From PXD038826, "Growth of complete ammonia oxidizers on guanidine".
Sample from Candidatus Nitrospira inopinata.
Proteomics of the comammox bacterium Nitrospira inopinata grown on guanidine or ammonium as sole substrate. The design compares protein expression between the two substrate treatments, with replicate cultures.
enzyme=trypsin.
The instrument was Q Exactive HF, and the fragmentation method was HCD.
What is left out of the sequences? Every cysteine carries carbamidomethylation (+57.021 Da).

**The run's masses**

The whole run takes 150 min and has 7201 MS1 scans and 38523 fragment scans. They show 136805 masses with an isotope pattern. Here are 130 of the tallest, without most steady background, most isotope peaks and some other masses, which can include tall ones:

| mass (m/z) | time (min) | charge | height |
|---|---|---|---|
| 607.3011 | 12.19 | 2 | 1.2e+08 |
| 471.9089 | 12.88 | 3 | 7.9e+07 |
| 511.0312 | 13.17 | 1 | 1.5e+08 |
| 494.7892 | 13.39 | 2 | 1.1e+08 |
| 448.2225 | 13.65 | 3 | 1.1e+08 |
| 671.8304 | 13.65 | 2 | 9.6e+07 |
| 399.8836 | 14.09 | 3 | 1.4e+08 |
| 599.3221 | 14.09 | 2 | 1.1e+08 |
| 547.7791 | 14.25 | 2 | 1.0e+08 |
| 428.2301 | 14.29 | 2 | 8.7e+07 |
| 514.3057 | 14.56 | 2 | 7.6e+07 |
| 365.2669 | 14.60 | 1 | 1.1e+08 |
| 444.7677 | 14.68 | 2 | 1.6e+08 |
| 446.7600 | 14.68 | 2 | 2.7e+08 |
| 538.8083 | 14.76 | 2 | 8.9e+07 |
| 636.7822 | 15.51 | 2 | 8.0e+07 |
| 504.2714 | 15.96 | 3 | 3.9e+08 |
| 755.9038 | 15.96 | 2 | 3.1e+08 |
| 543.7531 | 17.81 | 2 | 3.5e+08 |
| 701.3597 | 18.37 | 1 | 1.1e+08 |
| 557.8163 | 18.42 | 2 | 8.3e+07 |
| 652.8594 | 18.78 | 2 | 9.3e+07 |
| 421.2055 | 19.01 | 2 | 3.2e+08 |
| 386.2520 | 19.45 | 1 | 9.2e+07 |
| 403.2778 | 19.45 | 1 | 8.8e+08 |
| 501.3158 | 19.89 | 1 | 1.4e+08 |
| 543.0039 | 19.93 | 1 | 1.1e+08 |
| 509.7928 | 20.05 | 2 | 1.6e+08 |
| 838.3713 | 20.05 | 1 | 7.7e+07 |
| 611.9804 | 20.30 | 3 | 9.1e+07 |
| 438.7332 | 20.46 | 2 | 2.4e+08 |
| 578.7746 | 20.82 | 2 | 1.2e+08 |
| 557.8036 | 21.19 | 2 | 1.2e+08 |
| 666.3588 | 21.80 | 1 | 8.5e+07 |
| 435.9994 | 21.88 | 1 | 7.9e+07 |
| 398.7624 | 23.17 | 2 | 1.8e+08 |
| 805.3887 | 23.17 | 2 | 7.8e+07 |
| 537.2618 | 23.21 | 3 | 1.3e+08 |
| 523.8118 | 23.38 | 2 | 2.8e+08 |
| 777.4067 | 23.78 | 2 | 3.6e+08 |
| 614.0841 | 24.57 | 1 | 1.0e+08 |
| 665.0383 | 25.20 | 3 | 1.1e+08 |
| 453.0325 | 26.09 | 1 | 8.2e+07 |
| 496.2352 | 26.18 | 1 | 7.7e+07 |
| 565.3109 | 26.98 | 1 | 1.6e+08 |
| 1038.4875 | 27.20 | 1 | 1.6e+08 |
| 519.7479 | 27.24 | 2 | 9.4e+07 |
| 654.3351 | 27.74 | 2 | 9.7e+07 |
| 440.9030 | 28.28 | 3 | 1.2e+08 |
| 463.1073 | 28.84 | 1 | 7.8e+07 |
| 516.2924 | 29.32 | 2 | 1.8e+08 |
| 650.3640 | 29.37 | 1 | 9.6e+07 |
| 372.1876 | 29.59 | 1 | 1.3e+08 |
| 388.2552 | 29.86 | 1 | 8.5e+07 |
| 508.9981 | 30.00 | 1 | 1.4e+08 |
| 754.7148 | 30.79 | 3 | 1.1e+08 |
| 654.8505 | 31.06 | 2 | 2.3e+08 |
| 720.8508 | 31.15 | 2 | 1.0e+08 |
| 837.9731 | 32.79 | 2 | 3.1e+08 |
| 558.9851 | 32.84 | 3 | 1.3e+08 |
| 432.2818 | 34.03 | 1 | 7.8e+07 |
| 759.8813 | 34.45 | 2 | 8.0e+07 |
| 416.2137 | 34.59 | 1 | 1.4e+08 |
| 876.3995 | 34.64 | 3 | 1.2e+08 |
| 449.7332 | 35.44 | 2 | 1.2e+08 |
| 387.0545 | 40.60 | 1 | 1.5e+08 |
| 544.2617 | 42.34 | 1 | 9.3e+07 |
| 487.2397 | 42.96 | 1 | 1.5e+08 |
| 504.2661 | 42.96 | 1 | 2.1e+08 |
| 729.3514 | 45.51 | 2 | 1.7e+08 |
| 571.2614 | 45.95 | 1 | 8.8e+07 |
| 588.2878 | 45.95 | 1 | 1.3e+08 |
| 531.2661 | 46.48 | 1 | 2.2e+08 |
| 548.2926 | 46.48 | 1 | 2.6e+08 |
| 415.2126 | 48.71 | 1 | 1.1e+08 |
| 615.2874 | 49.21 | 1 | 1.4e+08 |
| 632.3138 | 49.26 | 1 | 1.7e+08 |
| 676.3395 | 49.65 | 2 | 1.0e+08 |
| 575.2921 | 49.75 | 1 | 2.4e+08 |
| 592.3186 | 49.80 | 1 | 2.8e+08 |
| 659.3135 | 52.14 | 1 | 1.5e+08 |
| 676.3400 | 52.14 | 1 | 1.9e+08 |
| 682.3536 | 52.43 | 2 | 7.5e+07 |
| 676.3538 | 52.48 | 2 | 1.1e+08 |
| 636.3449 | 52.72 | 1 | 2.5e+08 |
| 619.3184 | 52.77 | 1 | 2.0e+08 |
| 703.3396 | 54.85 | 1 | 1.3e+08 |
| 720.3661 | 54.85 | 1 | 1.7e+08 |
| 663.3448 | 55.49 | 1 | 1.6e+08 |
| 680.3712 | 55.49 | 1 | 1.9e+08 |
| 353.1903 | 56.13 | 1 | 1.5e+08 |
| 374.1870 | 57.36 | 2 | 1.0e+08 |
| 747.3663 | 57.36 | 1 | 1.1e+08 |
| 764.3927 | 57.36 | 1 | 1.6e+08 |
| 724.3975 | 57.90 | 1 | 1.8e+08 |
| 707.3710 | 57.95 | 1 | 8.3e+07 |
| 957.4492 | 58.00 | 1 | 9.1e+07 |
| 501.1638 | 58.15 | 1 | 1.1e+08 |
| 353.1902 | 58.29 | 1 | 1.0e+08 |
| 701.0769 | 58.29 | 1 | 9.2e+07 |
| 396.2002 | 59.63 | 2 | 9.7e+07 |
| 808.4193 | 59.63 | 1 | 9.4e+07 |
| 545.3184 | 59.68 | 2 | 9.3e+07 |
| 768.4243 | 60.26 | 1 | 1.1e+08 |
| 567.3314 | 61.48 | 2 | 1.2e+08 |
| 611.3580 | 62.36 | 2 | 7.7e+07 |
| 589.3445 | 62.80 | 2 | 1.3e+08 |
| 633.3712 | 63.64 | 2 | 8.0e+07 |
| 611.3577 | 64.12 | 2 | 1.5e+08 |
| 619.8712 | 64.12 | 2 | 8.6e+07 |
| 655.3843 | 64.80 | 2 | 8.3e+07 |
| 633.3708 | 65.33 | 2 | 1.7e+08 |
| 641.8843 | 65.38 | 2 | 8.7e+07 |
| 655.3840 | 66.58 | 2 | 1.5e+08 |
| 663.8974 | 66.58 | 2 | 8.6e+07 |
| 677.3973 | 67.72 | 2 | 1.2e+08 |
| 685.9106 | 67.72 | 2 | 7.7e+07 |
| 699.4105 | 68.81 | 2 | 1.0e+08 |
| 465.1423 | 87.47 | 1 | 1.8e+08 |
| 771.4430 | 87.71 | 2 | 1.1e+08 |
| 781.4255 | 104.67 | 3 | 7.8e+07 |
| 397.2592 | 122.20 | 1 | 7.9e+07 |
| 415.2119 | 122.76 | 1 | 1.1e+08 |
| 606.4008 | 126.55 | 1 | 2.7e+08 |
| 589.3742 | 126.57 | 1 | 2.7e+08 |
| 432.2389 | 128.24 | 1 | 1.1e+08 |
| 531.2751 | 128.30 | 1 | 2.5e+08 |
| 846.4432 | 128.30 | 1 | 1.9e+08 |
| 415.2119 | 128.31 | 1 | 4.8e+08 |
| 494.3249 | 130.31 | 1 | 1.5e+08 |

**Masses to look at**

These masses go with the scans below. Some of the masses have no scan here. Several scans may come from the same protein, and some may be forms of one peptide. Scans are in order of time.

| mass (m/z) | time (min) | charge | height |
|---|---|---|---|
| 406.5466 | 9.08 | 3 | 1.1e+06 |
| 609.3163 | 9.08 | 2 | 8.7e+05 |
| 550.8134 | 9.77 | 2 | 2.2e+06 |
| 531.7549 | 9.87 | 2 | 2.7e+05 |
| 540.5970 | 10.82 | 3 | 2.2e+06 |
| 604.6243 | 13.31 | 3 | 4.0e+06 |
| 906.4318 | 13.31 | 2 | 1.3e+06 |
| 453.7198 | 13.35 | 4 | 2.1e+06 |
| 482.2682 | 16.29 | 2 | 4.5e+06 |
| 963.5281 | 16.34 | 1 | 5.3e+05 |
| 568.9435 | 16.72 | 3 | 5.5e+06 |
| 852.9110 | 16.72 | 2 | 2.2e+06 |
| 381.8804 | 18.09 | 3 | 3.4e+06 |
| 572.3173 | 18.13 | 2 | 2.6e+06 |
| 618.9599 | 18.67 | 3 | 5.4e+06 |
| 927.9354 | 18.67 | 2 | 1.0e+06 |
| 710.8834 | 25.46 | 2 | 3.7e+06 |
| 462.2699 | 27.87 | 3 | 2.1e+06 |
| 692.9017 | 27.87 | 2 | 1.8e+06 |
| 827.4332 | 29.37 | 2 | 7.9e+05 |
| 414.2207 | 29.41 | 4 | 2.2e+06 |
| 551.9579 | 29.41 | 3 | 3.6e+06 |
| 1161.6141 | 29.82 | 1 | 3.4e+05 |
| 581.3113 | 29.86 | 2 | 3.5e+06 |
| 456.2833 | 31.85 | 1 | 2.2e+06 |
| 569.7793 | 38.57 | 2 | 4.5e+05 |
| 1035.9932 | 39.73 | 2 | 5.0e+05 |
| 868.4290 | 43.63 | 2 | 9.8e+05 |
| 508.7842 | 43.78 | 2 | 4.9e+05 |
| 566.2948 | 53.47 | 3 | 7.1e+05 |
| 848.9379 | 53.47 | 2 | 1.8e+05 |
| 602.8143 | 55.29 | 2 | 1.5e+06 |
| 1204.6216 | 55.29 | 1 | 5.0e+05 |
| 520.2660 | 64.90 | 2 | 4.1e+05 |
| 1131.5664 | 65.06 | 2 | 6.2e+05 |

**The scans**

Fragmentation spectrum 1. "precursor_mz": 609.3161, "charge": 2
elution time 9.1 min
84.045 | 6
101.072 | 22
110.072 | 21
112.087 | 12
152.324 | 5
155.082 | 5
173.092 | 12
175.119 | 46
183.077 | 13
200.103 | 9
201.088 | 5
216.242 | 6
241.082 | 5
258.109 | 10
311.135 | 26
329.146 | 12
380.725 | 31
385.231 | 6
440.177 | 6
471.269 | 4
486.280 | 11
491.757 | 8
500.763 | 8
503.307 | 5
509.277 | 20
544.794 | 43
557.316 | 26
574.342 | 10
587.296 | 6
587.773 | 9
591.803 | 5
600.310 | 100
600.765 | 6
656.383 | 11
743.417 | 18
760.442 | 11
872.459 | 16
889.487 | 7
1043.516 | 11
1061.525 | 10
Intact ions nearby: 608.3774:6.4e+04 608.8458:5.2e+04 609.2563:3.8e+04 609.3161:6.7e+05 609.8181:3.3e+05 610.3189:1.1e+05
Putative peptide: EAQESVATARR
Confidence in the match: 0.99
Next best: n/a
Source protein: Putative Response regulator (NITINOP_2561, A0A0S4KVX9, Candidatus Nitrospira)
Fragment annotation: 84.05: E-H2O immonium | 101.07: Q immonium | 112.09: R-NH3 immonium | 173.09: a2 | 175.12: y1 | 183.08: b2-H2O | 200.10: internal AQ | 201.09: b2 | 258.11: internal QE | 311.14: b3-H2O | 329.15: b3 | 380.73: y7²⁺ | 385.23: y3-NH3 | 440.18: b4-H2O | 486.28: y4-NH3 | 500.76: y9-NH3²⁺ | 503.31: y4 | 509.28: y9²⁺ | 544.79: y10²⁺ | 557.32: y5-NH3 | 574.34: y5 | 600.31: p-H2O²⁺ | 656.38: y6-NH3 | 743.42: y7-NH3 | 760.44: y7 | 872.46: y8-NH3 | 889.49: y8 | 1043.52: b10

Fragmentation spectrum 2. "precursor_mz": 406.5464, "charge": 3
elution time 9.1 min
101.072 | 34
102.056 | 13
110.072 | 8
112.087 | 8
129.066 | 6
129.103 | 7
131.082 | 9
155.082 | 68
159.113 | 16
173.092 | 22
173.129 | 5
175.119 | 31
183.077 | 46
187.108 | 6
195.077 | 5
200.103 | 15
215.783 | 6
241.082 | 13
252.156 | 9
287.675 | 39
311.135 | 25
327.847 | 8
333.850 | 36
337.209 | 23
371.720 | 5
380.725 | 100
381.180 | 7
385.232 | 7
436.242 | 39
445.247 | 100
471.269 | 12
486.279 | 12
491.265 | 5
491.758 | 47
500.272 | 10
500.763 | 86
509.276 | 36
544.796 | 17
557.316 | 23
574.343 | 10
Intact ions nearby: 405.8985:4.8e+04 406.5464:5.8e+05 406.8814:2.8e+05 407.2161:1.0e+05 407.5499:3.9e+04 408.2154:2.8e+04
Same neutral mass as scan 1, in a different charge state and at about the same time. Shared peaks include that scan's y1, y5, y7²⁺, y9²⁺ and y10²⁺.
Putative peptide: EAQESVATARR
Confidence in the match: 0.99
Next best: n/a
Source protein: Putative Response regulator (NITINOP_2561, A0A0S4KVX9, Candidatus Nitrospira)
Fragment annotation: 101.07: Q immonium | 102.06: a1 | 112.09: R-NH3 immonium | 159.11: internal SV-CO | 173.09: a2 | 175.12: y1 | 183.08: b2-H2O | 187.11: internal SV | 200.10: internal AQ | 252.16: y4²⁺ | 287.68: y5²⁺ | 311.14: b3-H2O | 337.21: y6²⁺ | 371.72: y7-H2O²⁺ | 380.73: y7²⁺ | 385.23: y3-NH3 | 436.24: y8-H2O²⁺ | 445.25: y8²⁺ | 486.28: y4-NH3 | 500.27: y9-H2O²⁺ | 500.76: y9-NH3²⁺ | 509.28: y9²⁺ | 544.80: y10²⁺ | 557.32: y5-NH3 | 574.34: y5

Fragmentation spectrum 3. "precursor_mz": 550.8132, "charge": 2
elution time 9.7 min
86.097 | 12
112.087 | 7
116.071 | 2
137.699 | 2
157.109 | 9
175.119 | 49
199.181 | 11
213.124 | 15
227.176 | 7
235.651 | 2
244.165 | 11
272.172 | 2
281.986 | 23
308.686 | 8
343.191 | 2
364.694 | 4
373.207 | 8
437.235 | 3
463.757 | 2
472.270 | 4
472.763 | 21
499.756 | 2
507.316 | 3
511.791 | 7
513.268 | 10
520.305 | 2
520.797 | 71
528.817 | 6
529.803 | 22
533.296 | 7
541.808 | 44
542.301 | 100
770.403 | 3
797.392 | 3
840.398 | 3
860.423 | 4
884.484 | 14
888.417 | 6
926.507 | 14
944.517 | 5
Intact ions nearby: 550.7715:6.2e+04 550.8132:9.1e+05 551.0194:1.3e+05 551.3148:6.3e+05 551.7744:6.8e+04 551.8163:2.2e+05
Putative peptide: LLEEERRR
Confidence in the match: 0.60
Next best: something else 0.40
Source protein: Putative Response regulator (NITINOP_2561, A0A0S4KVX9, Candidatus Nitrospira), if the peptide is right
Fragment annotation: 86.10: L/I immonium | 112.09: R-NH3 immonium | 157.11: y1-H2O | 175.12: y1 | 199.18: a2 | 227.18: b2 | 308.69: y4²⁺ | 364.69: y5-NH3²⁺ | 373.21: y5²⁺ | 463.76: b7²⁺ | 541.81: p-H2O²⁺ | 542.30: p-NH3²⁺ | 770.40: b6 | 926.51: b7

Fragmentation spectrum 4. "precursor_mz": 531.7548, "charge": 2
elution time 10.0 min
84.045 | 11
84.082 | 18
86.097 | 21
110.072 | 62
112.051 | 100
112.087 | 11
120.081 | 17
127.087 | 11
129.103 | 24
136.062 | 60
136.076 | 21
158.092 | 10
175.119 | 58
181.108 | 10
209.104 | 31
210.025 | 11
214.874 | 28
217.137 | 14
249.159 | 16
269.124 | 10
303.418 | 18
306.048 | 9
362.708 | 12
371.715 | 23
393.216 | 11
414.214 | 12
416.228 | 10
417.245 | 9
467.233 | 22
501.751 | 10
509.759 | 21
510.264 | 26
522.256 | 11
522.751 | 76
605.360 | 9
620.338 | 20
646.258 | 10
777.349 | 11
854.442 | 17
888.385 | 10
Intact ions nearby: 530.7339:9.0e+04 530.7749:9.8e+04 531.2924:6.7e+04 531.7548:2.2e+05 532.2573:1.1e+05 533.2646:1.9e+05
Putative peptide: ERCAELER
Confidence in the match: 0.75
Next best: something else 0.25
Source protein: Putative Response regulator (NITINOP_2561, A0A0S4KVX9, Candidatus Nitrospira), if the peptide is right
Fragment annotation: 84.05: E-H2O immonium | 86.10: L/I immonium | 112.09: R-NH3 immonium | 158.09: y1-NH3 | 175.12: y1 | 269.12: b2-NH3 | 417.25: y3 | 467.23: y7²⁺ | 522.75: p-H2O²⁺ | 646.26: b5 | 777.35: y6 | 888.39: b7

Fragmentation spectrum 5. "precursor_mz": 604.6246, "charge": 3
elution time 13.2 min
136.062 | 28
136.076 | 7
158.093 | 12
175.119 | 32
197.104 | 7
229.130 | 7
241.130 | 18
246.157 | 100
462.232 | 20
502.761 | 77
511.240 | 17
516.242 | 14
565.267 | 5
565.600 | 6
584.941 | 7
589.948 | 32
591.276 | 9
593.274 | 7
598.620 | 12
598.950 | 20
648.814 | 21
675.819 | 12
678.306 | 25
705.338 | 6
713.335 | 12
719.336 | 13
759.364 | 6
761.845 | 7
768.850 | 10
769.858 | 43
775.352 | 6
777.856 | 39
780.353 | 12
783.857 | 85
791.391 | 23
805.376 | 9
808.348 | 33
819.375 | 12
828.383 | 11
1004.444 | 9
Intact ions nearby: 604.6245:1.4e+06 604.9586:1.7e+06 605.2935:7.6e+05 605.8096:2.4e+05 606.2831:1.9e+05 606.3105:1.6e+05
Putative peptide: TREEYEGRLSESEAR
Confidence in the match: 0.99
Next best: n/a
Source protein: Putative Response regulator (NITINOP_2561, A0A0S4KVX9, Candidatus Nitrospira)
Fragment annotation: 136.08: Y immonium | 158.09: y1-NH3 | 175.12: y1 | 229.13: y2-NH3 | 241.13: b2-NH3 | 246.16: y2 | 462.23: y4 | 502.76: y9²⁺ | 511.24: b8²⁺ | 516.24: b4 | 591.28: y5 | 598.62: p-H2O³⁺ | 598.95: p-NH3³⁺ | 648.81: y11²⁺ | 675.82: b11²⁺ | 678.31: y6 | 713.34: y12²⁺ | 719.34: b12²⁺ | 768.85: y13-H2O²⁺ | 777.86: y13²⁺ | 780.35: a6 | 783.86: b13²⁺ | 791.39: y7 | 808.35: b6 | 819.38: b14²⁺ | 1004.44: b8-NH3

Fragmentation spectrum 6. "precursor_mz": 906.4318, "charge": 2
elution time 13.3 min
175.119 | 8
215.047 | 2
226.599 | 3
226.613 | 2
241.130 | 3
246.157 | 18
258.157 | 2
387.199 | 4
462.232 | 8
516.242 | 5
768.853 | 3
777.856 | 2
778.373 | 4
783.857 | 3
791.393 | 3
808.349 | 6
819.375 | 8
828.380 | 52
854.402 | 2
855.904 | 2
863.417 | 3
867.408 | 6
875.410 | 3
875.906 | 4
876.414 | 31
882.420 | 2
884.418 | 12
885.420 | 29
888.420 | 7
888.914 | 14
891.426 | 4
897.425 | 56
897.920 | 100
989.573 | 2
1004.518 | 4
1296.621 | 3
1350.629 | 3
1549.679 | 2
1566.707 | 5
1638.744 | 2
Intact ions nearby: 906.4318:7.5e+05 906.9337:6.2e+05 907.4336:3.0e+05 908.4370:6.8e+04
The same neutral mass as scan 5, at another charge and at about the same time. The peaks in common include scan 5's b6, b13²⁺, b14²⁺, y1, y2, y4, y7 and y13²⁺.
Putative peptide: TREEYEGRLSESEAR
Confidence in the match: 0.99
Next best: n/a
Source protein: Putative Response regulator (NITINOP_2561, A0A0S4KVX9, Candidatus Nitrospira)
Fragment annotation: 175.12: y1 | 241.13: b2-NH3 | 246.16: y2 | 258.16: b2 | 387.20: b3 | 462.23: y4 | 516.24: b4 | 768.85: y13-H2O²⁺ | 777.86: y13²⁺ | 783.86: b13²⁺ | 791.39: y7 | 808.35: b6 | 819.38: b14²⁺ | 855.90: y14²⁺ | 897.43: p-H2O²⁺ | 897.92: p-NH3²⁺ | 1004.52: y9 | 1296.62: y11 | 1350.63: b11 | 1549.68: b13-NH3 | 1566.71: b13

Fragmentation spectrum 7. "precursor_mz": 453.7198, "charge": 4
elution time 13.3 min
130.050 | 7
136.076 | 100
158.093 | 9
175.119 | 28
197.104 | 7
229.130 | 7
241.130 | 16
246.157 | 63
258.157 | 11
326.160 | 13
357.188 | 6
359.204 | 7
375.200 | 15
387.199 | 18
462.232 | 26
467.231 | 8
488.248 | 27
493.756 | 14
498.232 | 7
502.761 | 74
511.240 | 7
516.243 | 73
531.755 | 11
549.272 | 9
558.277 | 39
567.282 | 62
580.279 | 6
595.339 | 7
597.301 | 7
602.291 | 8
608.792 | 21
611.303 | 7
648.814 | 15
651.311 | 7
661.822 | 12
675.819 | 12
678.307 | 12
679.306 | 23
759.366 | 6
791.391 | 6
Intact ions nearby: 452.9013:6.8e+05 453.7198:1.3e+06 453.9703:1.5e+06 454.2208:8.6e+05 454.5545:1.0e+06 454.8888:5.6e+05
Same neutral mass as scan 6, in a different charge state and at about the same time. Shared peaks include scan 6's b2, b3, b4, y1, y2, y4 and y7.
Putative peptide: TREEYEGRLSESEAR
Confidence in the match: 0.99
Next best: n/a
Source protein: Putative Response regulator (NITINOP_2561, A0A0S4KVX9, Candidatus Nitrospira)
Fragment annotation: 136.08: Y immonium | 158.09: y1-NH3 | 175.12: y1 | 229.13: y2-NH3 | 241.13: b2-NH3 | 246.16: y2 | 258.16: b2 | 357.19: y3-H2O | 359.20: a3 | 375.20: y3 | 387.20: b3 | 462.23: y4 | 488.25: a4 | 493.76: y9-H2O²⁺ | 498.23: b4-H2O | 502.76: y9²⁺ | 511.24: b8²⁺ | 516.24: b4 | 558.28: y10-H2O²⁺ | 567.28: y10²⁺ | 602.29: b10-H2O²⁺ | 611.30: b10²⁺ | 648.81: y11²⁺ | 651.31: a5 | 675.82: b11²⁺ | 678.31: y6 | 679.31: b5 | 791.39: y7

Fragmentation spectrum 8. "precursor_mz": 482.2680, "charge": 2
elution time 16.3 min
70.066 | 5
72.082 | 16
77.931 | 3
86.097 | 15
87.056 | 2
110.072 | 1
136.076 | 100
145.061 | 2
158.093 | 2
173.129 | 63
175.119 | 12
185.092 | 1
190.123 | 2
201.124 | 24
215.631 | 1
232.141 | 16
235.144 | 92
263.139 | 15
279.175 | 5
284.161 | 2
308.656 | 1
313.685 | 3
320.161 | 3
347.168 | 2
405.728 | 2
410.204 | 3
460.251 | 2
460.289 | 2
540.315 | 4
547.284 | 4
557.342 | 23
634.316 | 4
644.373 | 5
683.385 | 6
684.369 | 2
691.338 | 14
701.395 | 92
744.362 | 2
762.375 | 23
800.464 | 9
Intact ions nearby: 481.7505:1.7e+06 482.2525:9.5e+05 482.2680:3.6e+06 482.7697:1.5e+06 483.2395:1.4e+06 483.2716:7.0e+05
Putative peptide: YVGSPSVVR
Confidence in the match: 0.99
Next best: n/a
Source protein: TolB protein, periplasmic protein involved in the tonb-independent uptake of group A colicins (NITINOP_1947, A0A0S4KRE9, Candidatus Nitrospira)
Fragment annotation: 70.07: P immonium | 72.08: V immonium | 136.08: Y immonium | 145.06: internal GS | 158.09: y1-NH3 | 175.12: y1 | 185.09: internal SP | 235.14: a2 | 263.14: b2 | 279.18: y5²⁺ | 284.16: internal PSV | 313.69: y6-H2O²⁺ | 320.16: b3 | 460.29: y4 | 540.32: y5-NH3 | 557.34: y5 | 644.37: y6 | 683.39: y7-H2O | 684.37: y7-NH3 | 701.40: y7 | 800.46: y8

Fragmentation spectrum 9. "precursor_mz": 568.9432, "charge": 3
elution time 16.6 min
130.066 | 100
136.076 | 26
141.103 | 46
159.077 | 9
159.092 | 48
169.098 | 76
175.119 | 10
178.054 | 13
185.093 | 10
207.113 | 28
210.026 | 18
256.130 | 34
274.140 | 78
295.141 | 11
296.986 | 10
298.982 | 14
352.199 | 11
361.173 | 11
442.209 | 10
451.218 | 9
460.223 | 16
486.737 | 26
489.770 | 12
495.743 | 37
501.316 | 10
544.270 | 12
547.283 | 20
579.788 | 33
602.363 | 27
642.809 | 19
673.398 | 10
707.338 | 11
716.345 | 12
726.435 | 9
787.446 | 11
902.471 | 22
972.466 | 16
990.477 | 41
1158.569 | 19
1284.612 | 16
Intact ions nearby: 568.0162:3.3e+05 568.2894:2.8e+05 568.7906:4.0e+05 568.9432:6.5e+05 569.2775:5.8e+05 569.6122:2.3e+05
Putative peptide: ITHAGTHNSAPAWSPAS
Confidence in the match: 0.90
Next best: n/a
Source protein: TolB protein, periplasmic protein involved in the tonb-independent uptake of group A colicins (NITINOP_1947, A0A0S4KRE9, Candidatus Nitrospira)
Fragment annotation: 141.10: internal AP-CO | 159.08: y2-H2O | 159.09: W immonium | 169.10: internal AP | 185.09: internal SP | 256.13: y3-H2O | 274.14: y3 | 352.20: b3 | 361.17: y4 | 442.21: internal PAWS | 451.22: b9-H2O²⁺ | 460.22: b9²⁺ | 486.74: b10-H2O²⁺ | 495.74: b10²⁺ | 544.27: b11²⁺ | 579.79: b12²⁺ | 707.34: b14-H2O²⁺ | 716.35: b14²⁺ | 972.47: b10-H2O | 990.48: b10 | 1158.57: b12

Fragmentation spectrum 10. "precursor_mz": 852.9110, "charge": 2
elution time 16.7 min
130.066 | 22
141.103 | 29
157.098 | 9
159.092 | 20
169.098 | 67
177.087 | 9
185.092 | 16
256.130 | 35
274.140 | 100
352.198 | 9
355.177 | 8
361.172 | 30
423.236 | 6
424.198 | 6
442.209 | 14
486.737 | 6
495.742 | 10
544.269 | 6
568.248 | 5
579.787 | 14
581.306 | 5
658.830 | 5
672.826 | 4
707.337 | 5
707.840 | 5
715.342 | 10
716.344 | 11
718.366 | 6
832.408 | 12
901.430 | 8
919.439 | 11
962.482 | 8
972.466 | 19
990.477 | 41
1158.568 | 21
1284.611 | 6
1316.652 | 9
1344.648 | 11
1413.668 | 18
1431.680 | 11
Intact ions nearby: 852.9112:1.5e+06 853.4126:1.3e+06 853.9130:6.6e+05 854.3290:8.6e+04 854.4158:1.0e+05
Same neutral mass as scan 9, at another charge and at about the same time. Shared peaks include that scan's b10, b10²⁺, b11²⁺, b12, b12²⁺, b14²⁺, y3 and y4.
Putative peptide: ITHAGTHNSAPAWSPAS
Confidence in the match: 0.99
Next best: n/a
Source protein: TolB protein, periplasmic protein involved in the tonb-independent uptake of group A colicins (NITINOP_1947, A0A0S4KRE9, Candidatus Nitrospira)
Fragment annotation: 141.10: internal AP-CO | 157.10: internal SP-CO | 159.09: W immonium | 169.10: internal AP | 177.09: y2 | 185.09: internal SP | 256.13: y3-H2O | 274.14: y3 | 352.20: b3 | 355.18: internal PAW | 361.17: y4 | 423.24: b4 | 442.21: internal PAWS | 486.74: b10-H2O²⁺ | 495.74: b10²⁺ | 544.27: b11²⁺ | 579.79: b12²⁺ | 581.31: b6 | 672.83: b13²⁺ | 707.34: b14-H2O²⁺ | 707.84: b14-H2O²⁺ iso1 | 715.34: y7 | 716.34: b14²⁺ | 718.37: b7 | 832.41: b8 | 901.43: b9-H2O | 919.44: b9 | 962.48: a10 | 972.47: b10-H2O | 990.48: b10 | 1158.57: b12 | 1316.65: a13 | 1344.65: b13 | 1413.67: b14-H2O | 1431.68: b14

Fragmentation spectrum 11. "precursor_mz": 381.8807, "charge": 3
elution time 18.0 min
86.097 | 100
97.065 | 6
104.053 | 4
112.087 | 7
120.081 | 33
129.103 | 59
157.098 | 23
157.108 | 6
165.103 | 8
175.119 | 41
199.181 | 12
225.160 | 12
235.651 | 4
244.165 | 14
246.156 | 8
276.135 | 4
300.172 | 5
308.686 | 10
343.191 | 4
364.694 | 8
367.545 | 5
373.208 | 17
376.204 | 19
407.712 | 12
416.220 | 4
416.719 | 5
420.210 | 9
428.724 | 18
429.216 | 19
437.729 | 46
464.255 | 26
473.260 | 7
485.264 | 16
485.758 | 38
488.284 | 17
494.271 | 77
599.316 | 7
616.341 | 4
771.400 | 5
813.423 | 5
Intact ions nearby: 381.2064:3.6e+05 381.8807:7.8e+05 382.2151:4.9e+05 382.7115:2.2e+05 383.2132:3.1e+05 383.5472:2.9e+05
Putative peptide: [Carbamyl]-LLEEERRR
Confidence in the match: 0.90
Next best: n/a
Source protein: Putative Response regulator (NITINOP_2561, A0A0S4KVX9, Candidatus Nitrospira)
Fragment annotation: 86.10: L/I immonium | 112.09: R-NH3 immonium | 129.10: a1 | 157.10: b1 | 157.11: y1-H2O | 175.12: y1 | 235.65: y3-NH3²⁺ | 244.17: y3²⁺ | 300.17: y4-NH3²⁺ | 308.69: y4²⁺ | 364.69: y5-NH3²⁺ | 373.21: y5²⁺ | 376.20: p-NH3³⁺ | 428.72: y6-H2O²⁺ | 429.22: y6-NH3²⁺ | 437.73: y6²⁺ | 485.26: b7²⁺ | 485.76: y7-NH3²⁺ | 494.27: y7²⁺

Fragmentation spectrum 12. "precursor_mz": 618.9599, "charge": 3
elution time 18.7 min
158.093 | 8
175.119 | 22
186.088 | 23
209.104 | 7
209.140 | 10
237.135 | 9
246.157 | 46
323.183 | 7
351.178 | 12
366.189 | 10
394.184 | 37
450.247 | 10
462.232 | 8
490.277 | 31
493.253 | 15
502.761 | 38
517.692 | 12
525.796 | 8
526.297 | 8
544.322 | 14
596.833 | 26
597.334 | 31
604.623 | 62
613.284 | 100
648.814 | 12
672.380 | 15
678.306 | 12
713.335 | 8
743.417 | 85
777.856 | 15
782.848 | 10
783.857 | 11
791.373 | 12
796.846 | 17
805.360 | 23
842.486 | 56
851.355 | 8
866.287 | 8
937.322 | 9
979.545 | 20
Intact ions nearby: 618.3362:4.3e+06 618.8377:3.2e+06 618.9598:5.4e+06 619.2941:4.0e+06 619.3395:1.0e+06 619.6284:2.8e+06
Relative to scan 5, this peptide measures about 43.01 Da heavier. Recurring here: scan 5's y1, y2, y4, y6, y9²⁺, y11²⁺, y12²⁺ and y13²⁺. Shifted by that mass, divided by the ion's charge: that scan's b6 to 851.36, b13²⁺ to 805.36.
Putative peptide: [Carbamyl]-TREEYEGRLSESEAR
Confidence in the match: 0.80
Next best: something else 0.20
Source protein: Putative Response regulator (NITINOP_2561, A0A0S4KVX9, Candidatus Nitrospira), if the peptide is right
Fragment annotation: 158.09: y1-NH3 | 175.12: y1 | 246.16: y2 | 462.23: y4 | 502.76: y9²⁺ | 613.28: p-NH3³⁺ | 648.81: y11²⁺ | 678.31: y6 | 713.34: y12²⁺ | 777.86: y13²⁺ | 796.85: b13-NH3²⁺ | 805.36: b13²⁺ | 851.36: b6

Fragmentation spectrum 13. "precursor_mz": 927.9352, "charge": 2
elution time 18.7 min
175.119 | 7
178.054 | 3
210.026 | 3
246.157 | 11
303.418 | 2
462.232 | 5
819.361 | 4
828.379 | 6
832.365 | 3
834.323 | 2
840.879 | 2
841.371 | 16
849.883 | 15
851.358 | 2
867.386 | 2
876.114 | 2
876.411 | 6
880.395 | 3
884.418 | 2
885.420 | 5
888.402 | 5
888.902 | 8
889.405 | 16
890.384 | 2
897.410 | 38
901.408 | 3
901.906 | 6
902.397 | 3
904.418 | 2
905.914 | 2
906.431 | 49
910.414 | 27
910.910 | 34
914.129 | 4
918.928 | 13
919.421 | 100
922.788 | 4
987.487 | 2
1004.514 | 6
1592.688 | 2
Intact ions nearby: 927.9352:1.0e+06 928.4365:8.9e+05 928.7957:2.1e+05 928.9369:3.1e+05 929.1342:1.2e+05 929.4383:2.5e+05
Putative peptide: [Carbamyl]-TREEYEGRLSESEAR
Confidence in the match: 0.35
Next best: something else 0.65
Source protein: Putative Response regulator (NITINOP_2561, A0A0S4KVX9, Candidatus Nitrospira), if the peptide is right
Fragment annotation: 175.12: y1 | 246.16: y2 | 462.23: y4 | 832.37: b14-NH3²⁺ | 834.32: b6-NH3 | 840.88: b14²⁺ | 851.36: b6 | 918.93: p-H2O²⁺ | 919.42: p-NH3²⁺ | 987.49: y9-NH3 | 1004.51: y9 | 1592.69: b13-NH3

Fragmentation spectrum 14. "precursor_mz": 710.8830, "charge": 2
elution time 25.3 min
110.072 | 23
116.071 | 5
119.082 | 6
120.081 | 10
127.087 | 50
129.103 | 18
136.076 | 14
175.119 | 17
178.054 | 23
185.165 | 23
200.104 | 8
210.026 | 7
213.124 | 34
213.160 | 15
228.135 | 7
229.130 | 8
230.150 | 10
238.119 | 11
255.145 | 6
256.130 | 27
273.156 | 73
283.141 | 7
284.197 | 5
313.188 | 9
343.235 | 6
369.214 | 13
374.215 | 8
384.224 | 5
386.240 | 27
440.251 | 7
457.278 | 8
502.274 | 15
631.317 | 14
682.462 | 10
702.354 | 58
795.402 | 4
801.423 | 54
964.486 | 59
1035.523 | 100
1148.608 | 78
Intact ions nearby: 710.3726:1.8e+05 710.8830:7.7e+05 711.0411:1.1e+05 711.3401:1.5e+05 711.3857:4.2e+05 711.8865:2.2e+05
Putative peptide: TK[Carbamyl]IAYVAEQGAAR
Confidence in the match: 0.75
Next best: [Carbamyl]-TKIAYVAEQGAAR 0.10
Source protein: TolB protein, periplasmic protein involved in the tonb-independent uptake of group A colicins (NITINOP_1947, A0A0S4KRE9, Candidatus Nitrospira)
Fragment annotation under the best match: 136.08: Y immonium | 175.12: y1 | 200.10: internal GAA | 229.13: y2-NH3 | 255.15: b2-H2O | 256.13: b2-NH3 | 273.16: b2 | 369.21: b3-NH3 | 374.22: y4 | 386.24: b3 | 440.25: b4-NH3 | 457.28: b4 | 502.27: y5 | 631.32: y6 | 702.35: y7 | 801.42: y8 | 964.49: y9 | 1035.52: y10 | 1148.61: y11

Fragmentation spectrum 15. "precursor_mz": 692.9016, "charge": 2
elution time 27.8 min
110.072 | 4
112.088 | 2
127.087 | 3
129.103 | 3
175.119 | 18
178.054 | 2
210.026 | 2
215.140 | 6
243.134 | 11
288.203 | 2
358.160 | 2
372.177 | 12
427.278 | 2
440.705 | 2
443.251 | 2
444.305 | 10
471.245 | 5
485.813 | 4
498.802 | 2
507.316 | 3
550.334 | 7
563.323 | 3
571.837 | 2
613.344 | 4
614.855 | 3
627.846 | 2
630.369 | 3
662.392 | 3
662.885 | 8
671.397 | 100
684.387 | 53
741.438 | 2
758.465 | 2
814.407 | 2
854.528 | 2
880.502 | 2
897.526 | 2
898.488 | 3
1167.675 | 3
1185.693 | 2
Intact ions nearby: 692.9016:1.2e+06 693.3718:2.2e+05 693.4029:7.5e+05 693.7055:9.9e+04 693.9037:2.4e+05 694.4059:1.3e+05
Putative peptide: not identified

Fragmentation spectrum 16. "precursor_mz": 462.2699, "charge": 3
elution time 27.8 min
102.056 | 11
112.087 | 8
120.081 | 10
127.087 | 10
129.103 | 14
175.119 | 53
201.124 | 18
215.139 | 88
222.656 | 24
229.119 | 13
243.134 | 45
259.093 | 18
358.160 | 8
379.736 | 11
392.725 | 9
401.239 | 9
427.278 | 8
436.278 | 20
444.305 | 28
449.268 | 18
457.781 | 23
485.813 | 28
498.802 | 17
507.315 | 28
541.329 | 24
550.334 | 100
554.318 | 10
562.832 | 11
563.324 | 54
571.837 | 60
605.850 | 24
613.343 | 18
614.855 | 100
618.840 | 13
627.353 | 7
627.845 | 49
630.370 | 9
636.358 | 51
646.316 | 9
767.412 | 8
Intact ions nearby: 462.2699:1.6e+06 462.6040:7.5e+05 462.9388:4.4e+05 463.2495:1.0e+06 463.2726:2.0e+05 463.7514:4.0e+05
Putative peptide: IEEVLK[Carbamyl]ADLRR
Confidence in the match: 0.80
Next best: something else 0.20
Source protein: TolB protein, periplasmic protein involved in the tonb-independent uptake of group A colicins (NITINOP_1947, A0A0S4KRE9, Candidatus Nitrospira), if the peptide is right
Fragment annotation: 102.06: E immonium | 112.09: R-NH3 immonium | 175.12: y1 | 201.12: internal EV-CO | 215.14: a2 | 222.66: y3²⁺ | 229.12: internal EV | 243.13: b2 | 259.09: internal EE | 358.16: internal EEV | 392.73: y6-NH3²⁺ | 401.24: y6²⁺ | 427.28: y3-NH3 | 444.31: y3 | 449.27: y7-NH3²⁺ | 457.78: y7²⁺ | 498.80: y8-NH3²⁺ | 507.32: y8²⁺ | 562.83: y9-H2O²⁺ | 563.32: y9-NH3²⁺ | 571.84: y9²⁺ | 605.85: b10²⁺ | 613.34: y5-NH3 | 627.35: y10-H2O²⁺ | 627.85: y10-NH3²⁺ | 630.37: y5 | 636.36: y10²⁺

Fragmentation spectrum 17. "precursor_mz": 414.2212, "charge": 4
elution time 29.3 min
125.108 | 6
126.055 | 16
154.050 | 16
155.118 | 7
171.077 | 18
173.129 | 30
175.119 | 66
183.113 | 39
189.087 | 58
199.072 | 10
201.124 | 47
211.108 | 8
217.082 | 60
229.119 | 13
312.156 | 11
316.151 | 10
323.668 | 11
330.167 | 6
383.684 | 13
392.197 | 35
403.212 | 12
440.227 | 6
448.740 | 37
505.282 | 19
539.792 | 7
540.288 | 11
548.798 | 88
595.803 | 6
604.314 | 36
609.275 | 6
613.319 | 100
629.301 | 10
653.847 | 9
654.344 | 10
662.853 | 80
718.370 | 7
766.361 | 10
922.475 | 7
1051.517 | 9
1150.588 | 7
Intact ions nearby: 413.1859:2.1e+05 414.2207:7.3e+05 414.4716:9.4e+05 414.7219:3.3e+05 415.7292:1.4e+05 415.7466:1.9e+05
Putative peptide: LSEVESLLHAERDR
Confidence in the match: 0.99
Next best: n/a
Source protein: Putative Response regulator (NITINOP_2561, A0A0S4KVX9, Candidatus Nitrospira)
Fragment annotation: 173.13: a2 | 175.12: y1 | 183.11: b2-H2O | 189.09: internal SE-CO | 199.07: internal SE-H2O | 201.12: b2 | 211.11: internal EV-H2O | 217.08: internal SE | 229.12: internal EV | 312.16: b3-H2O | 316.15: internal SEV | 323.67: y5²⁺ | 330.17: b3 | 383.68: y6-NH3²⁺ | 392.20: y6²⁺ | 440.23: y7-NH3²⁺ | 448.74: y7²⁺ | 505.28: y8²⁺ | 539.79: y9-H2O²⁺ | 540.29: b10²⁺ | 548.80: y9²⁺ | 595.80: b11-H2O²⁺ | 604.31: y10-H2O²⁺ | 613.32: y10²⁺ | 629.30: y5-NH3 | 653.85: y11-H2O²⁺ | 654.34: y11-NH3²⁺ | 662.85: y11²⁺ | 718.37: y12-H2O²⁺ | 766.36: y6-NH3

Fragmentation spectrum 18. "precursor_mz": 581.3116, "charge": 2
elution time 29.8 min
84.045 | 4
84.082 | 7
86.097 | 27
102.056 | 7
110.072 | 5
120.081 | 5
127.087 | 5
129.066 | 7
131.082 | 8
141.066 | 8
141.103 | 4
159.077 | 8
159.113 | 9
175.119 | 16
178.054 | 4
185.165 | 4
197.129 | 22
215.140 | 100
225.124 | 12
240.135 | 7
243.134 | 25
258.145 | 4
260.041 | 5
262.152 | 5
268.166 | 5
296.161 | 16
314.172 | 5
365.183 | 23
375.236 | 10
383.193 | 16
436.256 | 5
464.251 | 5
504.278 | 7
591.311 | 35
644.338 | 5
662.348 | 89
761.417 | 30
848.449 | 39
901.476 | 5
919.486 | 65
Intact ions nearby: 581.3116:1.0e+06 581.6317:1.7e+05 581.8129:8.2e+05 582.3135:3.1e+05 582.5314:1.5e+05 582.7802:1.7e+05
Putative peptide: EIASVASELSR
Confidence in the match: 0.99
Next best: n/a
Source protein: Putative Response regulator (NITINOP_2561, A0A0S4KVX9, Candidatus Nitrospira)
Fragment annotation: 84.05: E-H2O immonium | 86.10: L/I immonium | 102.06: a1 | 131.08: internal AS-CO | 141.07: internal AS-H2O | 159.08: internal AS | 175.12: y1 | 215.14: a2 | 225.12: b2-H2O | 240.14: internal ASV-H2O | 243.13: b2 | 258.15: internal ASV | 262.15: y2 | 296.16: y5²⁺ | 314.17: b3 | 375.24: y3 | 383.19: b4-H2O | 504.28: y4 | 591.31: y5 | 644.34: y6-H2O | 662.35: y6 | 761.42: y7 | 848.45: y8 | 901.48: y9-H2O | 919.49: y9

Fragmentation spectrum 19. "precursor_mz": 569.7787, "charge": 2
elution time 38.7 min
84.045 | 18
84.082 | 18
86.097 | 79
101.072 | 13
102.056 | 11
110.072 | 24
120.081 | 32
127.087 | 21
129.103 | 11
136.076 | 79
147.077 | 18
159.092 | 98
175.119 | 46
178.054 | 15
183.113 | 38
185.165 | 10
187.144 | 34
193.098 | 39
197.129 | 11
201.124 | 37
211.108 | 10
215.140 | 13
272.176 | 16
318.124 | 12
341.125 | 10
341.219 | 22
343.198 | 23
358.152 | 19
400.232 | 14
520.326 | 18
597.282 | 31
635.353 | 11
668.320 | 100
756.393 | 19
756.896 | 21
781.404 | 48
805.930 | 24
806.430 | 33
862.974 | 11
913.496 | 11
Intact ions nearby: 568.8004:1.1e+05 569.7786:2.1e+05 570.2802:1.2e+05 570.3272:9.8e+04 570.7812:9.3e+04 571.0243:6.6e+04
Putative peptide: GNWIAYVCR
Confidence in the match: 0.99
Next best: n/a
Source protein: TolB protein, periplasmic protein involved in the tonb-independent uptake of group A colicins (NITINOP_1947, A0A0S4KRE9, Candidatus Nitrospira)
Fragment annotation: 86.10: L/I immonium | 136.08: Y immonium | 159.09: W immonium | 175.12: y1 | 318.12: y2-NH3 | 341.13: b3-NH3 | 358.15: b3 | 597.28: y4 | 668.32: y5 | 781.40: y6

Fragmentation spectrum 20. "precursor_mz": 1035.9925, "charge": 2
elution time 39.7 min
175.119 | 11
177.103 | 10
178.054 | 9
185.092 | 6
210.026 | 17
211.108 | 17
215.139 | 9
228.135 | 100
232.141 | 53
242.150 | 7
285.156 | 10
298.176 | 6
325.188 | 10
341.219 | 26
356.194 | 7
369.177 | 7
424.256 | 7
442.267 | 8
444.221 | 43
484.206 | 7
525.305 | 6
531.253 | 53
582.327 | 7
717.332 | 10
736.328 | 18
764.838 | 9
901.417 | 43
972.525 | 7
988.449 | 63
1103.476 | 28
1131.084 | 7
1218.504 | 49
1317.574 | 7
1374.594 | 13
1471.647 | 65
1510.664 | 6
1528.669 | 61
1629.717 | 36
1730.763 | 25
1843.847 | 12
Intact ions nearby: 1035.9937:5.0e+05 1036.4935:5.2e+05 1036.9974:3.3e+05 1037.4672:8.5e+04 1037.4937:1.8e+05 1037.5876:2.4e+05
Putative peptide: VQLTTGPGVDDSPSWSPDGR
Confidence in the match: 0.99
Next best: n/a
Source protein: TolB protein, periplasmic protein involved in the tonb-independent uptake of group A colicins (NITINOP_1947, A0A0S4KRE9, Candidatus Nitrospira)
Fragment annotation: 175.12: y1 | 185.09: internal SP | 211.11: b2-NH3 | 215.14: internal LT | 228.14: b2 | 232.14: y2 | 242.15: internal QL | 341.22: b3 | 369.18: internal PGVD | 424.26: b4-H2O | 442.27: b4 | 444.22: y4 | 484.21: internal PGVDD | 525.31: b5-H2O | 531.25: y5 | 582.33: b6-H2O | 717.33: y6 | 736.33: y14²⁺ | 764.84: y15²⁺ | 901.42: y8 | 988.45: y9 | 1103.48: y10 | 1218.50: y11 | 1317.57: y12 | 1374.59: y13 | 1471.65: y14 | 1510.66: y15-H2O | 1528.67: y15 | 1629.72: y16 | 1730.76: y17 | 1843.85: y18

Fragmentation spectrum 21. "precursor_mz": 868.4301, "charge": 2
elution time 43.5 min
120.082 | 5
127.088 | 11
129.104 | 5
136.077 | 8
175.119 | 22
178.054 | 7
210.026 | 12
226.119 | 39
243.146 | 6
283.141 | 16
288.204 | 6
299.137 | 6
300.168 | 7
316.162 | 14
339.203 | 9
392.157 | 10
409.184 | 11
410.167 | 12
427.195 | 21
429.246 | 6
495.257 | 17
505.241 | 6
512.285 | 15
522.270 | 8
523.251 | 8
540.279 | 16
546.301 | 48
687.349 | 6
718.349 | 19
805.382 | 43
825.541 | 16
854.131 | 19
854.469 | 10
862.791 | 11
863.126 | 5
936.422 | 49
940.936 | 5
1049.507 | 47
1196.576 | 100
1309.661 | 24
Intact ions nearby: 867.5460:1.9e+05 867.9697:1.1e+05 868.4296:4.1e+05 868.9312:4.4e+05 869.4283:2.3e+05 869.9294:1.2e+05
Putative peptide: SGGPQIFLMSGDGTNVR
Confidence in the match: 0.99
Next best: n/a
Source protein: TolB protein, periplasmic protein involved in the tonb-independent uptake of group A colicins (NITINOP_1947, A0A0S4KRE9, Candidatus Nitrospira)
Fragment annotation: 120.08: F immonium | 175.12: y1 | 226.12: internal PQ | 283.14: internal GPQ | 299.14: b4 | 339.20: internal PQI | 409.18: b5-H2O | 410.17: b5-NH3 | 427.20: b5 | 512.29: a6 | 522.27: b6-H2O | 523.25: b6-NH3 | 540.28: b6 | 546.30: y5 | 687.35: b7 | 718.35: y7 | 805.38: y8 | 936.42: y9 | 1049.51: y10 | 1196.58: y11 | 1309.66: y12

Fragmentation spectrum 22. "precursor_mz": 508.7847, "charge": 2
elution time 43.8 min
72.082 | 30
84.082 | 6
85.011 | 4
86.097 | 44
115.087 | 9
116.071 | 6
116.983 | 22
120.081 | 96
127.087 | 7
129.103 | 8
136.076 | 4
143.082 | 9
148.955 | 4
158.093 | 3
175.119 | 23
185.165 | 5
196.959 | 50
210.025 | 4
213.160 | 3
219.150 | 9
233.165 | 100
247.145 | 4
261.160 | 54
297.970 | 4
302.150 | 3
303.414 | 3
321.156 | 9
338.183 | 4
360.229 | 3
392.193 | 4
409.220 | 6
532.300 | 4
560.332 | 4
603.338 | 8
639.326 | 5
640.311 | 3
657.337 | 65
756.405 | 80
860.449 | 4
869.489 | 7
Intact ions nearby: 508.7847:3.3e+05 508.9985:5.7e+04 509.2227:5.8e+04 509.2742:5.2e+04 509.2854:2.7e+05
Putative peptide: FLVFTAYR
Confidence in the match: 0.99
Next best: n/a
Source protein: TolB protein, periplasmic protein involved in the tonb-independent uptake of group A colicins (NITINOP_1947, A0A0S4KRE9, Candidatus Nitrospira)
Fragment annotation: 72.08: V immonium | 86.10: L/I immonium | 120.08: F immonium | 136.08: Y immonium | 158.09: y1-NH3 | 175.12: y1 | 185.17: internal LV-CO | 213.16: internal LV | 219.15: internal VF-CO | 233.17: a2 | 247.15: internal VF | 261.16: b2 | 321.16: y2-NH3 | 338.18: y2 | 360.23: b3 | 392.19: y3-NH3 | 409.22: y3 | 639.33: y5-H2O | 640.31: y5-NH3 | 657.34: y5 | 756.41: y6 | 869.49: y7

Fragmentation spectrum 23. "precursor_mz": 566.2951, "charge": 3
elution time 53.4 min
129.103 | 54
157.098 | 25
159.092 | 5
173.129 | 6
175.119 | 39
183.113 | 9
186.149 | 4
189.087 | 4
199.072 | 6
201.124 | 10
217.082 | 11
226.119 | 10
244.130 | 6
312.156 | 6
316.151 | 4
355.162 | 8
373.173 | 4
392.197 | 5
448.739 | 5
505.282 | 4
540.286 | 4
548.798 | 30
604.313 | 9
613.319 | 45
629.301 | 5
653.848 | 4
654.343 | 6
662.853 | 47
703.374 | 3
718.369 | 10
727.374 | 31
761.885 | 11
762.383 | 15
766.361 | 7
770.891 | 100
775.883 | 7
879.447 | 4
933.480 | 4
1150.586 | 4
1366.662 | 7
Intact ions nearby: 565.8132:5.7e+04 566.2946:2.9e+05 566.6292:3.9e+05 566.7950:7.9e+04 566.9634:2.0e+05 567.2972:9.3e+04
Against scan 17, this peptide measures about 43.01 Da heavier. Shared peaks include that scan's y1, y6²⁺, y7²⁺, y8²⁺, y9²⁺, y10²⁺ and y11²⁺. Shifted by that mass: that scan's b2 to 244.13, b3 to 373.17.
Putative peptide: [Carbamyl]-LSEVESLLHAERDR
Confidence in the match: 0.90
Next best: n/a
Source protein: Putative Response regulator (NITINOP_2561, A0A0S4KVX9, Candidatus Nitrospira)
Fragment annotation: 129.10: a1 | 157.10: b1 | 173.13: internal SL-CO | 175.12: y1 | 183.11: internal SL-H2O | 189.09: internal SE-CO | 199.07: internal SE-H2O | 201.12: internal SL | 217.08: internal SE | 226.12: b2-H2O | 244.13: b2 | 316.15: internal SEV | 355.16: b3-H2O | 373.17: b3 | 392.20: y6²⁺ | 448.74: y7²⁺ | 505.28: y8²⁺ | 540.29: y9-NH3²⁺ | 548.80: y9²⁺ | 604.31: y10-H2O²⁺ | 613.32: y10²⁺ | 629.30: y5-NH3 | 653.85: y11-H2O²⁺ | 654.34: y11-NH3²⁺ | 662.85: y11²⁺ | 718.37: y12-H2O²⁺ | 727.37: y12²⁺ | 761.89: b13²⁺ | 762.38: y13-NH3²⁺ | 766.36: y6-NH3 | 770.89: y13²⁺ | 879.45: y7-NH3

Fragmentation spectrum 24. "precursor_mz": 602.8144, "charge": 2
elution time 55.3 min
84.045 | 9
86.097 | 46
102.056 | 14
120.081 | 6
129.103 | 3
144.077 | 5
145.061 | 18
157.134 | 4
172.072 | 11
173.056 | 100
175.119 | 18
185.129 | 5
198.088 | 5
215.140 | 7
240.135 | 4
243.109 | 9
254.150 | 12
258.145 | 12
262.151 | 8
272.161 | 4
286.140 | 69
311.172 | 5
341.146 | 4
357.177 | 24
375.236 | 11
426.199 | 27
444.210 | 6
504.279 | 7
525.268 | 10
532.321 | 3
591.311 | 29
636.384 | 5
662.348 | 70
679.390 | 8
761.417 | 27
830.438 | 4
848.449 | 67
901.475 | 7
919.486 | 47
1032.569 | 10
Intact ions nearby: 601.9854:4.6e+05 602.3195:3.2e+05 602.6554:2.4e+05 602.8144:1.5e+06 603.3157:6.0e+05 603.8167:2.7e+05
Relative to scan 18, the neutral mass is about 43.01 Da heavier. Recurring here: scan 18's y2, y3, y4, y5, y6, y7, y8 and y9. Shifted by that mass: scan 18's b2 to 286.14, b3 to 357.18.
Putative peptide: [Carbamyl]-EIASVASELSR
Confidence in the match: 0.90
Next best: n/a
Source protein: Putative Response regulator (NITINOP_2561, A0A0S4KVX9, Candidatus Nitrospira)
Fragment annotation: 84.05: E-H2O immonium | 86.10: L/I immonium | 102.06: E immonium | 145.06: a1 | 157.13: internal IA-CO | 173.06: b1 | 175.12: y1 | 185.13: internal IA | 254.15: internal IAS-H2O | 258.15: a2 | 262.15: y2 | 272.16: internal IAS | 286.14: b2 | 357.18: b3 | 375.24: y3 | 426.20: b4-H2O | 444.21: b4 | 504.28: y4 | 525.27: b5-H2O | 591.31: y5 | 662.35: y6 | 761.42: y7 | 830.44: y8-H2O | 848.45: y8 | 901.48: y9-H2O | 919.49: y9 | 1032.57: y10

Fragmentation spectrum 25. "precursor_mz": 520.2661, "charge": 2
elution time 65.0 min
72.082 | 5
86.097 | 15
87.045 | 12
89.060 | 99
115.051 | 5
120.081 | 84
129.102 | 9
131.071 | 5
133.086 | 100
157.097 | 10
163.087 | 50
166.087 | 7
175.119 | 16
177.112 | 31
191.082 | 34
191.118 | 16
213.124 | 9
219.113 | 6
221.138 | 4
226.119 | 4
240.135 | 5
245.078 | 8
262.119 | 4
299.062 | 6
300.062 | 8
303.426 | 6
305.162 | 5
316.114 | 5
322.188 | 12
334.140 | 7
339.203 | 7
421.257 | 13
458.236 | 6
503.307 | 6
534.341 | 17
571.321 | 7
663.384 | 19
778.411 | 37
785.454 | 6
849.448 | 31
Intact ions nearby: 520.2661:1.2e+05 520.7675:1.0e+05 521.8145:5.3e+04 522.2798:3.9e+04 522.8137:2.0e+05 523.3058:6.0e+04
Putative peptide: [Carbamyl]-FADELVFR
Confidence in the match: 0.85
Next best: something else 0.15
Source protein: TolB protein, periplasmic protein involved in the tonb-independent uptake of group A colicins (NITINOP_1947, A0A0S4KRE9, Candidatus Nitrospira)
Fragment annotation: 72.08: V immonium | 86.10: L/I immonium | 120.08: F immonium | 163.09: a1 | 175.12: y1 | 191.08: b1 | 245.08: internal DE | 262.12: b2 | 305.16: y2-NH3 | 316.11: internal ADE | 322.19: y2 | 421.26: y3 | 534.34: y4 | 663.38: y5 | 778.41: y6 | 849.45: y7

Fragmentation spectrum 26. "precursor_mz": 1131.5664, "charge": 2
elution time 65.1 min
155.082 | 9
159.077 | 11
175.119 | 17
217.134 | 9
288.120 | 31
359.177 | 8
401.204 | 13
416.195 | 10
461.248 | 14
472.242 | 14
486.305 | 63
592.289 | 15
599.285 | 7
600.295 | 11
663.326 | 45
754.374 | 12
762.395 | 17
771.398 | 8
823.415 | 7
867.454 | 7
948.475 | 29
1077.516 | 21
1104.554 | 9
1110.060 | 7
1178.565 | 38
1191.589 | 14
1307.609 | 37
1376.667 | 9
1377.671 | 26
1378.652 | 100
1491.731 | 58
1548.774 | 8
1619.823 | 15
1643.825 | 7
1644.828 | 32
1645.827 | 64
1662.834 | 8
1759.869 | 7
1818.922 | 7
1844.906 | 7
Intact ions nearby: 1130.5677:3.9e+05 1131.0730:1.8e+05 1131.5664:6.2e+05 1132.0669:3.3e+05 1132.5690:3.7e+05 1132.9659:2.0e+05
Putative peptide: SAEIAQK[Carbamyl]LAETEWVAMNATR
Confidence in the match: 0.90
Next best: n/a
Source protein: Putative Response regulator (NITINOP_2561, A0A0S4KVX9, Candidatus Nitrospira)
Fragment annotation: 159.08: b2 | 175.12: y1 | 288.12: b3 | 401.20: b4 | 416.20: internal VAMN | 461.25: y4 | 472.24: b5 | 592.29: y5 | 600.30: b6 | 663.33: y6 | 754.37: b7-NH3 | 762.40: y7 | 771.40: b7 | 867.45: b8-NH3 | 948.48: y8 | 1077.52: y9 | 1178.57: y10 | 1307.61: y11 | 1378.65: y12 | 1491.73: y13 | 1644.83: y14-H2O | 1662.83: y14 | 1844.91: y16-NH3

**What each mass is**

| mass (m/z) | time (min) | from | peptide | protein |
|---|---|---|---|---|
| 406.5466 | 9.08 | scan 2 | EAQESVATARR | Putative Response regulator (A0A0S4KVX9) |
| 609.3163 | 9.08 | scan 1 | EAQESVATARR | Putative Response regulator (A0A0S4KVX9) |
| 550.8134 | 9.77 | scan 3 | LLEEERRR (uncertain) | Putative Response regulator (A0A0S4KVX9), if the peptide is right |
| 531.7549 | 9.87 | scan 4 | ERCAELER (uncertain) | Putative Response regulator (A0A0S4KVX9), if the peptide is right |
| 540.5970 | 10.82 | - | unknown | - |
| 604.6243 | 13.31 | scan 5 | TREEYEGRLSESEAR | Putative Response regulator (A0A0S4KVX9) |
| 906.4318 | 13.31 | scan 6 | TREEYEGRLSESEAR | Putative Response regulator (A0A0S4KVX9) |
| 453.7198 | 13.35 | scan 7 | TREEYEGRLSESEAR | Putative Response regulator (A0A0S4KVX9) |
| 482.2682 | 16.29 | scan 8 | YVGSPSVVR | TolB protein, periplasmic protein involved in the tonb-independent uptake of group A colicins (A0A0S4KRE9) |
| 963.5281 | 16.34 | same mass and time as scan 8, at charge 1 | YVGSPSVVR | TolB protein, periplasmic protein involved in the tonb-independent uptake of group A colicins (A0A0S4KRE9) |
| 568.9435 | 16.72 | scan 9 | ITHAGTHNSAPAWSPAS | TolB protein, periplasmic protein involved in the tonb-independent uptake of group A colicins (A0A0S4KRE9) |
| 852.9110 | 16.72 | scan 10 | ITHAGTHNSAPAWSPAS | TolB protein, periplasmic protein involved in the tonb-independent uptake of group A colicins (A0A0S4KRE9) |
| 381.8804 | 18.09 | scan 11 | [Carbamyl]-LLEEERRR | Putative Response regulator (A0A0S4KVX9) |
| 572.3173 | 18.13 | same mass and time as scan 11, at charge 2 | [Carbamyl]-LLEEERRR | Putative Response regulator (A0A0S4KVX9) |
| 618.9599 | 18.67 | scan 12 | [Carbamyl]-TREEYEGRLSESEAR (uncertain) | Putative Response regulator (A0A0S4KVX9), if the peptide is right |
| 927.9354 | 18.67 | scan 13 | [Carbamyl]-TREEYEGRLSESEAR (only a guess) | Putative Response regulator (A0A0S4KVX9), if the peptide is right |
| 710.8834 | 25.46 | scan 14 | TK[Carbamyl]IAYVAEQGAAR (site uncertain) | TolB protein, periplasmic protein involved in the tonb-independent uptake of group A colicins (A0A0S4KRE9) |
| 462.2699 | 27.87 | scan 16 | IEEVLK[Carbamyl]ADLRR (uncertain) | TolB protein, periplasmic protein involved in the tonb-independent uptake of group A colicins (A0A0S4KRE9), if the peptide is right |
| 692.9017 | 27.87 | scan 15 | unknown | - |
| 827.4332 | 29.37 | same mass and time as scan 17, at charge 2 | LSEVESLLHAERDR | Putative Response regulator (A0A0S4KVX9) |
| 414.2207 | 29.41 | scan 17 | LSEVESLLHAERDR | Putative Response regulator (A0A0S4KVX9) |
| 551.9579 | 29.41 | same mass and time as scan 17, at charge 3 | LSEVESLLHAERDR | Putative Response regulator (A0A0S4KVX9) |
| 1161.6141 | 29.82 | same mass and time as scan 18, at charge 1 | EIASVASELSR | Putative Response regulator (A0A0S4KVX9) |
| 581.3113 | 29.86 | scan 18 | EIASVASELSR | Putative Response regulator (A0A0S4KVX9) |
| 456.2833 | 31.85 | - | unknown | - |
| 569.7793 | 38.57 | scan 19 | GNWIAYVCR | TolB protein, periplasmic protein involved in the tonb-independent uptake of group A colicins (A0A0S4KRE9) |
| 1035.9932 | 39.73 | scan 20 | VQLTTGPGVDDSPSWSPDGR | TolB protein, periplasmic protein involved in the tonb-independent uptake of group A colicins (A0A0S4KRE9) |
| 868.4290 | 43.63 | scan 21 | SGGPQIFLMSGDGTNVR | TolB protein, periplasmic protein involved in the tonb-independent uptake of group A colicins (A0A0S4KRE9) |
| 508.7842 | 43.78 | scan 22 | FLVFTAYR | TolB protein, periplasmic protein involved in the tonb-independent uptake of group A colicins (A0A0S4KRE9) |
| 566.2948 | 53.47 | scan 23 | [Carbamyl]-LSEVESLLHAERDR | Putative Response regulator (A0A0S4KVX9) |
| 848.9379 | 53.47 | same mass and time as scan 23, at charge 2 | [Carbamyl]-LSEVESLLHAERDR | Putative Response regulator (A0A0S4KVX9) |
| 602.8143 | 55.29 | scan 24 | [Carbamyl]-EIASVASELSR | Putative Response regulator (A0A0S4KVX9) |
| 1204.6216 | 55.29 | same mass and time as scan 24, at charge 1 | [Carbamyl]-EIASVASELSR | Putative Response regulator (A0A0S4KVX9) |
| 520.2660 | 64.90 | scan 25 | [Carbamyl]-FADELVFR | TolB protein, periplasmic protein involved in the tonb-independent uptake of group A colicins (A0A0S4KRE9) |
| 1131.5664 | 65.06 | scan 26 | SAEIAQK[Carbamyl]LAETEWVAMNATR | Putative Response regulator (A0A0S4KVX9) |

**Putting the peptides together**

- Scans 1, 2, 5, 6, 7, 11, 17, 18, 23, 24 and 26: 6 peptides of Putative Response regulator (NITINOP_2561, A0A0S4KVX9, Candidatus Nitrospira). These scans cover residues 192-205, 229-236, 263-273, 364-378, 396-415 and 426-436 of its 445 residues. Scans 3, 4, 12 and 13 may belong here too.
- Scans 8, 9, 10, 14, 19, 20, 21, 22 and 25: 8 peptides of TolB protein, periplasmic protein involved in the tonb-independent uptake of group A colicins (NITINOP_1947, A0A0S4KRE9, Candidatus Nitrospira). These scans cover residues 149-157, 163-170, 180-192, 225-232, 322-338, 356-364, 383-402 and 429-445 of its 445 residues. Scan 16 may belong here too.